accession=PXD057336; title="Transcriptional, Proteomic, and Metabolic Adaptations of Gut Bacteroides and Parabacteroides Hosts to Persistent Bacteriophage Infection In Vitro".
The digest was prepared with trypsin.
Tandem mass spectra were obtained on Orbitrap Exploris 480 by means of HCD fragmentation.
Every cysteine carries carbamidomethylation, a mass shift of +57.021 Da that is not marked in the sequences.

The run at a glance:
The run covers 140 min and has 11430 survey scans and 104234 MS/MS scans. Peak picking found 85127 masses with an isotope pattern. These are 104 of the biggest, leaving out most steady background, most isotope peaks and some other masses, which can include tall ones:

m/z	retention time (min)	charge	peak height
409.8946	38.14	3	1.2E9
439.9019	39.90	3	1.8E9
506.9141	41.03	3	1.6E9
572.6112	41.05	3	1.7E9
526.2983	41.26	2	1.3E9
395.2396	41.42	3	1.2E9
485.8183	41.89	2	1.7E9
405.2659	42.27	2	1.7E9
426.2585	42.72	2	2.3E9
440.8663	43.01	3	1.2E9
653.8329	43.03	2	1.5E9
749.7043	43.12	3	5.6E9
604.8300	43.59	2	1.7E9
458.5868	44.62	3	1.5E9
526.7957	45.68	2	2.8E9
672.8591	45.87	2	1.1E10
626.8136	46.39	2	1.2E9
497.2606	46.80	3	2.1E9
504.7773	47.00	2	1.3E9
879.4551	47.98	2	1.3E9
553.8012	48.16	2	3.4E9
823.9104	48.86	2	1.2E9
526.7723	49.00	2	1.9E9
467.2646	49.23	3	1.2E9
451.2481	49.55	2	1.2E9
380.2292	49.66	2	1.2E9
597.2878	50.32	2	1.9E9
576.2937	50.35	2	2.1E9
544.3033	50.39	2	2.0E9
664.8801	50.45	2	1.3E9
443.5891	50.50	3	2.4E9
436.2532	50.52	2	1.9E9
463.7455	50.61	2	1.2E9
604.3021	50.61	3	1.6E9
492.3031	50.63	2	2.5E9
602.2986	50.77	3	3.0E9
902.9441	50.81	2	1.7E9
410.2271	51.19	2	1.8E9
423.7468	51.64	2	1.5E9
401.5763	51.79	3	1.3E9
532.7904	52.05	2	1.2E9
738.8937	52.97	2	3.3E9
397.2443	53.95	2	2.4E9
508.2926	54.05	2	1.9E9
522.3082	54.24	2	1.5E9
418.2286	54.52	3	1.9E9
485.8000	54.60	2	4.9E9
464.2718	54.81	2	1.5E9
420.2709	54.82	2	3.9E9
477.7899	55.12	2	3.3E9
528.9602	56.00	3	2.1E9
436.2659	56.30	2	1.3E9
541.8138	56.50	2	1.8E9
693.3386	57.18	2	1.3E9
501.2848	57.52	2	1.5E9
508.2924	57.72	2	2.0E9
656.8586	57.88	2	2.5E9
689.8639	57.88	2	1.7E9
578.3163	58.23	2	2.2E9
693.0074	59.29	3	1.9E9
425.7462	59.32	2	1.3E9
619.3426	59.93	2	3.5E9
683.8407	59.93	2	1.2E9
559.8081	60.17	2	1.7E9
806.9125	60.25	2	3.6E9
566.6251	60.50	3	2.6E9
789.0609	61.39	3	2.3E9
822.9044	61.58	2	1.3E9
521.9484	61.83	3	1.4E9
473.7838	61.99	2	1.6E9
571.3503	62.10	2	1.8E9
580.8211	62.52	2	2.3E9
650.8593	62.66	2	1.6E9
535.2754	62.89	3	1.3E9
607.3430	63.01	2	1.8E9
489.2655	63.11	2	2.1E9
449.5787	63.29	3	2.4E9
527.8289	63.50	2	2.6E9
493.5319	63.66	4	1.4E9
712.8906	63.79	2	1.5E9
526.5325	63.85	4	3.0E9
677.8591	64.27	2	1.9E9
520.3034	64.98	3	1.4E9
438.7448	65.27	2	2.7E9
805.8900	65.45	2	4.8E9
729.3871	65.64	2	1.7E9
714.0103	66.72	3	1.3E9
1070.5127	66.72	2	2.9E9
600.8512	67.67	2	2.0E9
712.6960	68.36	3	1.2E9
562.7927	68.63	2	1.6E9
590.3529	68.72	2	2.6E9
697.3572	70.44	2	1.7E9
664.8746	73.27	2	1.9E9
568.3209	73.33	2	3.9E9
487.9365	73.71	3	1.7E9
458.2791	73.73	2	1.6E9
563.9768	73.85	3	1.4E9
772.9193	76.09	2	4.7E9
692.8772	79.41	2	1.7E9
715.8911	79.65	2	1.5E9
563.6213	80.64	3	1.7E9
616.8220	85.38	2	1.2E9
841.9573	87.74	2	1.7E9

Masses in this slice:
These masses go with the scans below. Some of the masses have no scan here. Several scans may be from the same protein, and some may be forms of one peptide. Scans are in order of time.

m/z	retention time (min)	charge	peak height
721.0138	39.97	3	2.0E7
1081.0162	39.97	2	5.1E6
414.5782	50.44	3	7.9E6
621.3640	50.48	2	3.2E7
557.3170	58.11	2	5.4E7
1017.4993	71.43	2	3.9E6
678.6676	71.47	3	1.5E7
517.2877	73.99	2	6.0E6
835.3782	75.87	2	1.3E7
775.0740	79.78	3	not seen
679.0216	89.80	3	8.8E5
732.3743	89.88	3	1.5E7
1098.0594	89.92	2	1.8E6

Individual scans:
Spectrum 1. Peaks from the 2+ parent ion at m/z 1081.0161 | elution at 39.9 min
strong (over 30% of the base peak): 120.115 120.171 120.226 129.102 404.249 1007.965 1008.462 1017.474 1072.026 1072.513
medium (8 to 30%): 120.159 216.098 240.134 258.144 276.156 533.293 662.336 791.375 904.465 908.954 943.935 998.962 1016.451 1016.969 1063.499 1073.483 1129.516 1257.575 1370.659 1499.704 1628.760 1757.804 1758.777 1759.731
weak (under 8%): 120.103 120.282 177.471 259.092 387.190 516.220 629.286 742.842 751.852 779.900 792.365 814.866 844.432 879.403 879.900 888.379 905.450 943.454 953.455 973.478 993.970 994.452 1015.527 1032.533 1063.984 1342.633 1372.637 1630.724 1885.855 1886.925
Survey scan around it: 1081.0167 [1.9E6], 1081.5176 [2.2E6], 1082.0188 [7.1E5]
Labelled peaks:
mz,ion
276.156,y2
404.249,y3
533.293,y4
662.336,y5
791.375,y6
904.465,y7
1032.533,y8
779.900,y12^2
844.432,y13^2
908.954,y14^2
973.478,y15^2
216.098,b2
888.379,b7
1129.516,b9
1257.575,b10
629.286,b10^2
1370.659,b11
1499.704,b12
1628.760,b13
814.866,b13^2
1757.804,b14
879.403,b14^2
1885.855,b15
943.454,b15^2
1007.965,b16^2
129.102,y1-H2O
258.144,y2-H2O
998.962,b16-H2O^2
1072.026,precursor-H2O^2
1072.513,precursor-NH3^2
259.092,int(EE)
387.190,int(EEK)
879.900,b14^2 13C
1008.462,b16^2 13C
Potential peptides:
- SQEEEERQLQLEEEKEK (confidence 99%)
Protein: Cell division protein FtsZ (ftsZ, A0A412YLW5, Bacteroides intestinalis)

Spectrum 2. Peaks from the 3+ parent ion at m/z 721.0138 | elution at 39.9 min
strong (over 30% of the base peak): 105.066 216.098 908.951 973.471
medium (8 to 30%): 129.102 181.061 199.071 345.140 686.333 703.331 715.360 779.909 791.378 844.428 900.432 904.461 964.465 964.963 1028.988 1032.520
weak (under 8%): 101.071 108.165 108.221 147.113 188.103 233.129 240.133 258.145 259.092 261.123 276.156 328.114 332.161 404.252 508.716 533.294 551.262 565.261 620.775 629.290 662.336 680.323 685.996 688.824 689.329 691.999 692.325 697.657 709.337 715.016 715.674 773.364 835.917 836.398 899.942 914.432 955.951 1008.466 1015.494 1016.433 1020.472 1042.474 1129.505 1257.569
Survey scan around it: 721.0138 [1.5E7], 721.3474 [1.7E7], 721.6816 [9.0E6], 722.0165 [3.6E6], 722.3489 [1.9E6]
Same neutral mass as scan 1, at another charge and at about the same time. Shared peaks include scan 1's y5, y6, y7, y8, y12^2, y13^2, y14^2 and y15^2.
Labelled peaks:
mz,ion
147.113,y1
276.156,y2
404.252,y3
533.294,y4
662.336,y5
791.378,y6
904.461,y7
1032.520,y8
779.909,y12^2
844.428,y13^2
908.951,y14^2
973.471,y15^2
691.999,y16^3
216.098,b2
345.140,b3
1016.433,b8
508.716,b8^2
1129.505,b9
565.261,b9^2
1257.569,b10
629.290,b10^2
129.102,y1-H2O
258.145,y2-H2O
773.364,y6-H2O
1015.494,y8-NH3
835.917,y13-NH3^2
899.942,y14-H2O^2
900.432,y14-NH3^2
964.465,y15-H2O^2
964.963,y15-NH3^2
1028.988,y16-NH3^2
199.071,b2-NH3
328.114,b3-NH3
620.775,b10-NH3^2
188.103,a2
715.016,precursor-H2O^3
259.092,int(EE)
101.071,immonium Q
Potential peptides:
- SQEEEERQLQLEEEKEK (confidence 99%)
Protein: Cell division protein FtsZ (ftsZ, A0A412YLW5, Bacteroides intestinalis)

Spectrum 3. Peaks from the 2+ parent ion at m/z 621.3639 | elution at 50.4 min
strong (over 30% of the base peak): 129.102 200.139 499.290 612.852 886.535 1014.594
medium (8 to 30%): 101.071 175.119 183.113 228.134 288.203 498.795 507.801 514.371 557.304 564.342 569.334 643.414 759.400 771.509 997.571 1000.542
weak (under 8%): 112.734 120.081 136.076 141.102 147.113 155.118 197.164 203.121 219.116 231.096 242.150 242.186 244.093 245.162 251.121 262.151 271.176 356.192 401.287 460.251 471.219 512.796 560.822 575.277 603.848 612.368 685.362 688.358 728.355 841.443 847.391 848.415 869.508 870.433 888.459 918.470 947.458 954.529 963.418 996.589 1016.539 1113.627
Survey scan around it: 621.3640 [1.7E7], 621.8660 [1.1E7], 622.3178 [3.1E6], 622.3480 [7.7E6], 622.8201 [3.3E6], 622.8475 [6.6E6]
Labelled peaks:
mz,ion
175.119,y1
460.251,y4
575.277,y5
688.358,y6
759.400,y7
1000.542,y9
1113.627,y10
242.186,b2
870.433,y8-NH3
612.852,precursor-NH3^2
101.071,immonium Q
Potential peptides:
- KIIQALDGVER (confidence 99%)
Protein: Cell division protein FtsZ (ftsZ, A0A412YLW5, Bacteroides intestinalis)

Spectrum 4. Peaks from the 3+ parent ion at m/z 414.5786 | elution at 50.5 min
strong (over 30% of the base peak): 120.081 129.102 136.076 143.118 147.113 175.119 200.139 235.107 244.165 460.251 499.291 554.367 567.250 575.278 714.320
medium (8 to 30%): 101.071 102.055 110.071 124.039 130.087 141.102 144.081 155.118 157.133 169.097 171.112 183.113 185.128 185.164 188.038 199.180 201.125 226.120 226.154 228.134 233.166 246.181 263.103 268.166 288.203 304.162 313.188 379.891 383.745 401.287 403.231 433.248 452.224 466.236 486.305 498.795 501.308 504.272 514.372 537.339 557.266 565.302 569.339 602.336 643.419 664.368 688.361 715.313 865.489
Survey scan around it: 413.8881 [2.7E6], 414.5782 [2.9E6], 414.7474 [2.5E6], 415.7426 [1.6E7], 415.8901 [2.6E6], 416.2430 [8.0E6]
Same neutral mass as scan 3, in a different charge state and at about the same time. The peaks in common include that scan's y1, y4, y5 and y6.
Labelled peaks:
mz,ion
175.119,y1
304.162,y2
403.231,y3
460.251,y4
575.278,y5
688.361,y6
554.367,b5
557.266,y5-H2O
537.339,b5-NH3
101.071,immonium Q
102.055,immonium E
Potential peptides:
- KIIQALDGVER (confidence 99%)
Protein: Cell division protein FtsZ (ftsZ, A0A412YLW5, Bacteroides intestinalis)

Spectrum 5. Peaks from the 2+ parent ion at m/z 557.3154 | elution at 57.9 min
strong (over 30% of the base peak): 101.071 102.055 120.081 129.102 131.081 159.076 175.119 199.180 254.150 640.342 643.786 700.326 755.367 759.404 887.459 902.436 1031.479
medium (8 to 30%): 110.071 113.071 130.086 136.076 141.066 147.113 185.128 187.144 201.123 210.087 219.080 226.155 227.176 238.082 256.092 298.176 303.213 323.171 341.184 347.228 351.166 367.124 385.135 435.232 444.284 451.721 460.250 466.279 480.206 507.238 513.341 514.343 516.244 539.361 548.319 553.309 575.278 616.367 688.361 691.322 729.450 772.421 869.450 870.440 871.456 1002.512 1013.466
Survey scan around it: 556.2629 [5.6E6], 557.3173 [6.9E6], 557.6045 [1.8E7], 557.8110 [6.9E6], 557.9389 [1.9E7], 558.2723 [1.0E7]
Relative to scan 3, this peptide measures about 128.10 Da lighter. Shared peaks include scan 3's y1, y4, y5, y6 and y7.
Labelled peaks:
mz,ion
175.119,y1
460.250,y4
575.278,y5
688.361,y6
759.404,y7
887.459,y8
227.176,b2
539.361,b5
869.450,y8-H2O
870.440,y8-NH3
435.232,y8-H2O^2
199.180,a2
101.071,immonium Q
102.055,immonium E
Potential peptides:
- IIQALDGVER (confidence 99%)
Protein: Cell division protein FtsZ (ftsZ, A0A412YLW5, Bacteroides intestinalis)

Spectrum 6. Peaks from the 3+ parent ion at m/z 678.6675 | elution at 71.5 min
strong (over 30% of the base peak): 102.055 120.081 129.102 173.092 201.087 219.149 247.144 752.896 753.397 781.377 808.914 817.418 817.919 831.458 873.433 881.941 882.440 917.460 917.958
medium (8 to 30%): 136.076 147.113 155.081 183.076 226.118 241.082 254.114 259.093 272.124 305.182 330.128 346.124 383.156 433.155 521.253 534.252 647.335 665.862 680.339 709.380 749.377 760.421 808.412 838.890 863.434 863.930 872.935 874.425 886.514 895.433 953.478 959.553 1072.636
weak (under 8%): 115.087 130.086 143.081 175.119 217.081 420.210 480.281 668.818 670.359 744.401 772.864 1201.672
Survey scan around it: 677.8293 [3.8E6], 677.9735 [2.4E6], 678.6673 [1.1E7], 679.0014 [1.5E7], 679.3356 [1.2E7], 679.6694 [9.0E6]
Labelled peaks:
mz,ion
147.113,y1
305.182,y3
420.210,y4
534.252,y5
647.335,y6
760.421,y7
831.458,y8
959.553,y9
480.281,y9^2
1072.636,y10
1201.672,y11
665.862,y12^2
709.380,y13^2
752.896,y14^2
817.418,y15^2
881.941,y16^2
917.460,y17^2
201.087,b2
272.124,b3
129.102,y1-H2O
130.086,y1-NH3
808.412,y15-H2O^2
872.935,y16-H2O^2
873.433,y16-NH3^2
183.076,b2-H2O
254.114,b3-H2O
383.156,b4-H2O
102.055,a1
173.092,a2
115.087,int(AA-CO)
143.081,int(AA)
217.081,int(ES)
241.082,int(EE-H2O)
259.093,int(EE)
330.128,int(AEE)
346.124,int(EES)
433.155,int(EESS)
753.397,y14^2 13C
808.914,y15-H2O^2 13C
817.919,y15^2 13C
882.440,y16^2 13C
917.958,y17^2 13C
Potential peptides:
- EAAEESSEEIKALLNDGTK (confidence 99%)
Protein: Cell division protein FtsZ (ftsZ, A0A412YLW5, Bacteroides intestinalis)

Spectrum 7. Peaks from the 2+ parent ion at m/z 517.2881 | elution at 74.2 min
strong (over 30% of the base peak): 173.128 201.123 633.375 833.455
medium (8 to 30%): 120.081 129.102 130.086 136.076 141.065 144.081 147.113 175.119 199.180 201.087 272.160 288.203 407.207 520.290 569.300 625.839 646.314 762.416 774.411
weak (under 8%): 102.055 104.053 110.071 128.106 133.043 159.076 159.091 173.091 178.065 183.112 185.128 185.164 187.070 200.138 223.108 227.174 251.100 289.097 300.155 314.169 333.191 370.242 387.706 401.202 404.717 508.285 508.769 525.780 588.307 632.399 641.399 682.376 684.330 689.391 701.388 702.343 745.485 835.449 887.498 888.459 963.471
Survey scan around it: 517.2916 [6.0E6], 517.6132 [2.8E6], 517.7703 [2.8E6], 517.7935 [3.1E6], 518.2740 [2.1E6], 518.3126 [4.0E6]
Labelled peaks:
mz,ion
175.119,y1
407.207,y3
520.290,y4
633.375,y5
762.416,y6
833.455,y7
201.123,b2
272.160,b3
401.202,b4
183.112,b2-H2O
173.128,a2
508.285,precursor-H2O^2
173.091,int(AE-CO)
185.128,int(IA)
199.180,int(II-CO)
201.087,int(AE)
227.174,int(II)
314.169,int(IAE)
102.055,immonium E
104.053,immonium M
Potential peptides:
- SIAEIITMR (confidence 99%)
Protein: Cell division protein FtsZ (ftsZ, A0A412YLW5, Bacteroides intestinalis)
Looks chimeric with: ADIISYIKENDIR/3 at m/z 517.27, with b2 187.070, y2 288.203, b3 300.155, y5 646.314, y6 774.411, y7 887.498

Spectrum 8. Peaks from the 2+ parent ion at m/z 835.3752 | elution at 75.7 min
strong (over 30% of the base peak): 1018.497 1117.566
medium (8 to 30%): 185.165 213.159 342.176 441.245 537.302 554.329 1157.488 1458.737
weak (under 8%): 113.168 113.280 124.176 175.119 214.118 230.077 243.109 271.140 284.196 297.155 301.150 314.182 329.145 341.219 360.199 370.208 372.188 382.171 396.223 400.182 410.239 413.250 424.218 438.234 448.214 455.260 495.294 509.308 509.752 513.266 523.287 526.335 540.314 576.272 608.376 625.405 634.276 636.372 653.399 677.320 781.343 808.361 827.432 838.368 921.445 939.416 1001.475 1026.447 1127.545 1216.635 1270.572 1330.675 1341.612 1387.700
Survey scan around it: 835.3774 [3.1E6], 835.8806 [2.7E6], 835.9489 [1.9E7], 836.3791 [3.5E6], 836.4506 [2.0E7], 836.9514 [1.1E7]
Labelled peaks:
mz,ion
175.119,y1
448.214,y4
634.276,y6
781.343,y7
838.368,y8
939.416,y9
1026.447,y10
1157.488,y11
1270.572,y12
1341.612,y13
230.077,b3
329.145,b4
400.182,b5
513.266,b6
382.171,b5-H2O
301.150,a4
372.188,a5
Potential peptides:
- DGGVAIMSTGFGEGESR (confidence 99%)
Protein: Cell division protein FtsZ (ftsZ, A0A412YLW5, Bacteroides intestinalis)
Looks chimeric with: IVAGNVVPLMTSEGQR/2 at m/z 835.95, with b2 213.159, b3 284.196, b4 341.219, y3 360.199, b5 455.260, b6 554.329, y5 576.272, b7 653.399, y6 677.320, y7 808.361, y8 921.445, y9 1018.497, y10 1117.566, y11 1216.635, y12 1330.675, y13 1387.700, y14 1458.737

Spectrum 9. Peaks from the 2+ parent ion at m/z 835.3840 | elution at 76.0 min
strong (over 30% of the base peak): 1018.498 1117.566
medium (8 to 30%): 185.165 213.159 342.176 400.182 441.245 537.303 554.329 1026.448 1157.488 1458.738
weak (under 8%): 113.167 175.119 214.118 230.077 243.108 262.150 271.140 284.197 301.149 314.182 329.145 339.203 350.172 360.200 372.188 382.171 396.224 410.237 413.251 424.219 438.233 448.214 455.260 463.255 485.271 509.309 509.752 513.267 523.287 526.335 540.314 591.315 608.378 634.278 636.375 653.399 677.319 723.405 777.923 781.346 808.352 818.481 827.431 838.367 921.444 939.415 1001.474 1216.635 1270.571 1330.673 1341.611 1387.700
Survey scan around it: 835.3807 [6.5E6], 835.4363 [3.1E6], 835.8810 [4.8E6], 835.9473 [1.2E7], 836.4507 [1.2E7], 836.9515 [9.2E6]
The same precursor as scan 8 and at about the same time. Recurring here: scan 8's y6, y7, y8, y9, y10, y11, y12 and y13.
Labelled peaks:
mz,ion
175.119,y1
262.150,y2
448.214,y4
634.278,y6
781.346,y7
838.367,y8
939.415,y9
1026.448,y10
1157.488,y11
1270.571,y12
1341.611,y13
230.077,b3
329.145,b4
400.182,b5
513.267,b6
382.171,b5-H2O
301.149,a4
372.188,a5
485.271,a6
214.118,int(GGV)
Potential peptides:
- DGGVAIMSTGFGEGESR (confidence 90%)
Protein: Cell division protein FtsZ (ftsZ, A0A412YLW5, Bacteroides intestinalis)
Looks chimeric with: IVAGNVVPLMTSEGQR/2 at m/z 835.95, with b2 213.159, b3 284.197, y3 360.200, b5 455.260, b6 554.329, b7 653.399, y6 677.319, y8 921.444, y9 1018.498, y10 1117.566, y11 1216.635, y12 1330.673, y13 1387.700, y14 1458.738

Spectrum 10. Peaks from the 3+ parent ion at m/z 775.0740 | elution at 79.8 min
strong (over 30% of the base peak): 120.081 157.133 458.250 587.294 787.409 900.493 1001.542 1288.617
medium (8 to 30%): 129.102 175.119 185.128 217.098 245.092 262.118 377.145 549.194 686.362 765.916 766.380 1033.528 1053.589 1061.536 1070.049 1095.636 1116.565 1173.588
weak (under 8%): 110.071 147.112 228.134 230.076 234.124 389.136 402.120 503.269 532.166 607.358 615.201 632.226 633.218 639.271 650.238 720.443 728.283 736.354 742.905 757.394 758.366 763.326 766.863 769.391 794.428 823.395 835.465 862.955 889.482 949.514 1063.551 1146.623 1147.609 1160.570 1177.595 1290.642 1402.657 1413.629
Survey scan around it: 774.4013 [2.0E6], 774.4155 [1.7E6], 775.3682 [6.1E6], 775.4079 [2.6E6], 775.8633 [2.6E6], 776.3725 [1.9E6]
Labelled peaks:
mz,ion
147.112,y1
607.358,y5
720.443,y6
835.465,y7
949.514,y8
1063.551,y9
1177.595,y10
794.428,y14^2
862.955,y15^2
1070.049,y19^2
185.128,b2
736.354,b7
823.395,b8
1033.528,b10
1146.623,b11
129.102,y1-H2O
1160.570,y10-NH3
1061.536,y19-NH3^2
157.133,a2
769.391,precursor-NH3^3
110.071,immonium H
120.081,immonium F
Potential peptides:
- AIDDALHSPLLNNNDIFNAKK (confidence 99%)
Protein: Cell division protein FtsZ (ftsZ, A0A412YLW5, Bacteroides intestinalis)
Looks chimeric with: FNDGDTITVEPWR/2 at m/z 775.37, with y1 175.119, b2 262.118, b3 377.145, y3 458.250, b5 549.194, y4 587.294, b6 650.238, y5 686.362, b7 763.326, y6 787.409, y7 900.493, y8 1001.542, y9 1116.565, y10 1173.588, y11 1288.617, y12 1402.657

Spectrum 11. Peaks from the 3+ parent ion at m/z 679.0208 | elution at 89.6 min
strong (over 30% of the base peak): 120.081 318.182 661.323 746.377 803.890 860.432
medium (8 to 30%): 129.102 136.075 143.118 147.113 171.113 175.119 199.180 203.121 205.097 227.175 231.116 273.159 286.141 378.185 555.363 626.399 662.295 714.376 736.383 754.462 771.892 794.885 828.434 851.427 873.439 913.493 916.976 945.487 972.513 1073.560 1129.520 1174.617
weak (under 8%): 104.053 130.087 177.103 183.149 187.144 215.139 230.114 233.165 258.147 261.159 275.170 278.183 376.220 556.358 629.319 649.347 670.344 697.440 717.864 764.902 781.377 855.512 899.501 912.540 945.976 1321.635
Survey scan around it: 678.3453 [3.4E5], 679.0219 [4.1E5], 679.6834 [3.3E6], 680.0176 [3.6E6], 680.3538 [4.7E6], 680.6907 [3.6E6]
Labelled peaks:
mz,ion
175.119,y1
555.363,y5
278.183,y5^2
626.399,y6
697.440,y7
754.462,y8
855.512,y9
912.540,y10
231.116,b2
378.185,b3
851.427,b8
649.347,y15-H2O^2
203.121,a2
230.114,int(TAG)
104.053,immonium M
120.081,immonium F
Potential peptides:
- MVFITAGMGGGTGTGAAPVIAR (confidence 90%)
Protein: Cell division protein FtsZ (ftsZ, A0A412YLW5, Bacteroides intestinalis)
Looks chimeric with: FGILDGLM(+15.99)TTVHSTTATQK/3 at m/z 679.68, with y1 147.113, b2 205.097, y2 275.170, b3 318.182, y3 376.220, y7 736.383, y8 873.439, y9 972.513, y10 1073.560, y11 1174.617

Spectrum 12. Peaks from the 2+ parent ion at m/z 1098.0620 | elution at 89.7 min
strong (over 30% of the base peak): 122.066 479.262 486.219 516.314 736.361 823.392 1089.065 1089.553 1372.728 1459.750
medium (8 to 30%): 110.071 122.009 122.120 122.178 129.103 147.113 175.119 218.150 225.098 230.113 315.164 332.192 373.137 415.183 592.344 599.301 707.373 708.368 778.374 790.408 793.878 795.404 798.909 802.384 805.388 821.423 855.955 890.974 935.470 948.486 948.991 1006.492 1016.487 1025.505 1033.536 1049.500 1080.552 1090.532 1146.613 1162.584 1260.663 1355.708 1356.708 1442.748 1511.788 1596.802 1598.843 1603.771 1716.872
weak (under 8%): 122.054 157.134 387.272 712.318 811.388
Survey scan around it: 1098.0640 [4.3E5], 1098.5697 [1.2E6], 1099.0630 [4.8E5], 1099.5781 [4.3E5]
Compared with scan 10, the neutral mass is about 128.09 Da lighter. The peaks in common include that scan's b7, b8, b10, b11 and y1. Shifted by that mass: that scan's y5 to 479.262 (y4 here), y6 to 592.344 (y5 here), y7 to 707.373 (y6 here), y8 to 821.423 (y7 here), y9 to 935.470 (y8 here).
Labelled peaks:
mz,ion
147.113,y1
218.150,y2
332.192,y3
479.262,y4
592.344,y5
707.373,y6
821.423,y7
935.470,y8
1049.500,y9
1162.584,y10
1372.728,y12
1459.750,y13
1596.802,y14
798.909,y14^2
890.974,y16^2
948.486,y17^2
415.183,b4
486.219,b5
599.301,b6
736.361,b7
823.392,b8
1033.536,b10
1146.613,b11
1260.663,b12
1603.771,b15
802.384,b15^2
1716.872,b16
129.103,y1-H2O
315.164,y3-NH3
1355.708,y12-NH3
805.388,b8-H2O
793.878,b15-NH3^2
1016.487,b19-NH3^2
157.134,a2
708.368,a7
795.404,a8
1089.065,precursor-H2O^2
1089.553,precursor-NH3^2
225.098,int(HS)
110.071,immonium H
948.991,y17^2 13C
1356.708,y12-NH3 13C
Potential peptides:
- AIDDALHSPLLNNNDIFNAK (confidence 99%)
Protein: Cell division protein FtsZ (ftsZ, A0A412YLW5, Bacteroides intestinalis)

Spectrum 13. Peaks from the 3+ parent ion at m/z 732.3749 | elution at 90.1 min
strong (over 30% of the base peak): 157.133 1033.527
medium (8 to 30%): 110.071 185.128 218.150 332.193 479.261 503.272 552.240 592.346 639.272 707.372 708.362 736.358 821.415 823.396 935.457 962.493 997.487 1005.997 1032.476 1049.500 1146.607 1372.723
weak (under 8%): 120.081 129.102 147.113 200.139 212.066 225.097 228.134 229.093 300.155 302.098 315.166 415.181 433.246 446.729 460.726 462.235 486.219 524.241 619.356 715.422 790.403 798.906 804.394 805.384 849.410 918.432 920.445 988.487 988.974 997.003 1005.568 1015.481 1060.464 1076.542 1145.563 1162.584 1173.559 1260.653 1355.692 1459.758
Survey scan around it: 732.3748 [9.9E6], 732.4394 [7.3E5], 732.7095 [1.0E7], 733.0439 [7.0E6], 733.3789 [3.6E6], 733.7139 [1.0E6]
The same neutral mass as scan 12, in a different charge state and at about the same time. Recurring here: scan 12's y6, y7, y8, y9, y10, y12, y13 and y14^2.
Labelled peaks:
mz,ion
147.113,y1
218.150,y2
332.193,y3
479.261,y4
592.346,y5
707.372,y6
821.415,y7
935.457,y8
1049.500,y9
1162.584,y10
1372.723,y12
1459.758,y13
798.906,y14^2
1005.997,y18^2
185.128,b2
300.155,b3
415.181,b4
486.219,b5
736.358,b7
823.396,b8
920.445,b9
460.726,b9^2
1033.527,b10
1146.607,b11
1260.653,b12
129.102,y1-H2O
200.139,y2-H2O
315.166,y3-NH3
462.235,y4-NH3
804.394,y7-NH3
918.432,y8-NH3
1032.476,y9-NH3
1145.563,y10-NH3
1355.692,y12-NH3
790.403,y14-NH3^2
997.487,y18-NH3^2
805.384,b8-H2O
157.133,a2
708.362,a7
225.097,int(HS)
228.134,int(LN)
229.093,int(NN)
302.098,int(DDA)
110.071,immonium H
120.081,immonium F
Potential peptides:
- AIDDALHSPLLNNNDIFNAK (confidence 99%)
Protein: Cell division protein FtsZ (ftsZ, A0A412YLW5, Bacteroides intestinalis)

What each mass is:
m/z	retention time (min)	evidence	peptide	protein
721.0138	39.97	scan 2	SQEEEERQLQLEEEKEK	ftsZ
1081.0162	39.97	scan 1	SQEEEERQLQLEEEKEK	ftsZ
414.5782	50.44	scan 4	KIIQALDGVER	ftsZ
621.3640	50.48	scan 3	KIIQALDGVER	ftsZ
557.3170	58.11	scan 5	IIQALDGVER	ftsZ
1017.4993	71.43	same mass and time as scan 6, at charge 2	EAAEESSEEIKALLNDGTK	ftsZ
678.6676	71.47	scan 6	EAAEESSEEIKALLNDGTK	ftsZ
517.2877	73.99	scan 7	SIAEIITMR	ftsZ
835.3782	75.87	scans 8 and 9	DGGVAIMSTGFGEGESR	ftsZ
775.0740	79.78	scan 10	AIDDALHSPLLNNNDIFNAKK	ftsZ
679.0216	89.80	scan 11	MVFITAGMGGGTGTGAAPVIAR	ftsZ
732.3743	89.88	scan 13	AIDDALHSPLLNNNDIFNAK	ftsZ
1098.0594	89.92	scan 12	AIDDALHSPLLNNNDIFNAK	ftsZ

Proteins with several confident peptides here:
- Scans 1, 2, 3, 4, 5, 6, 7, 8, 9, 10, 11, 12 and 13: 9 peptides of Cell division protein FtsZ (ftsZ, A0A412YLW5, Bacteroides intestinalis). These scans cover residues 83-123, 147-157, 199-207, 223-239, 243-263 and 336-352 of its 439 residues.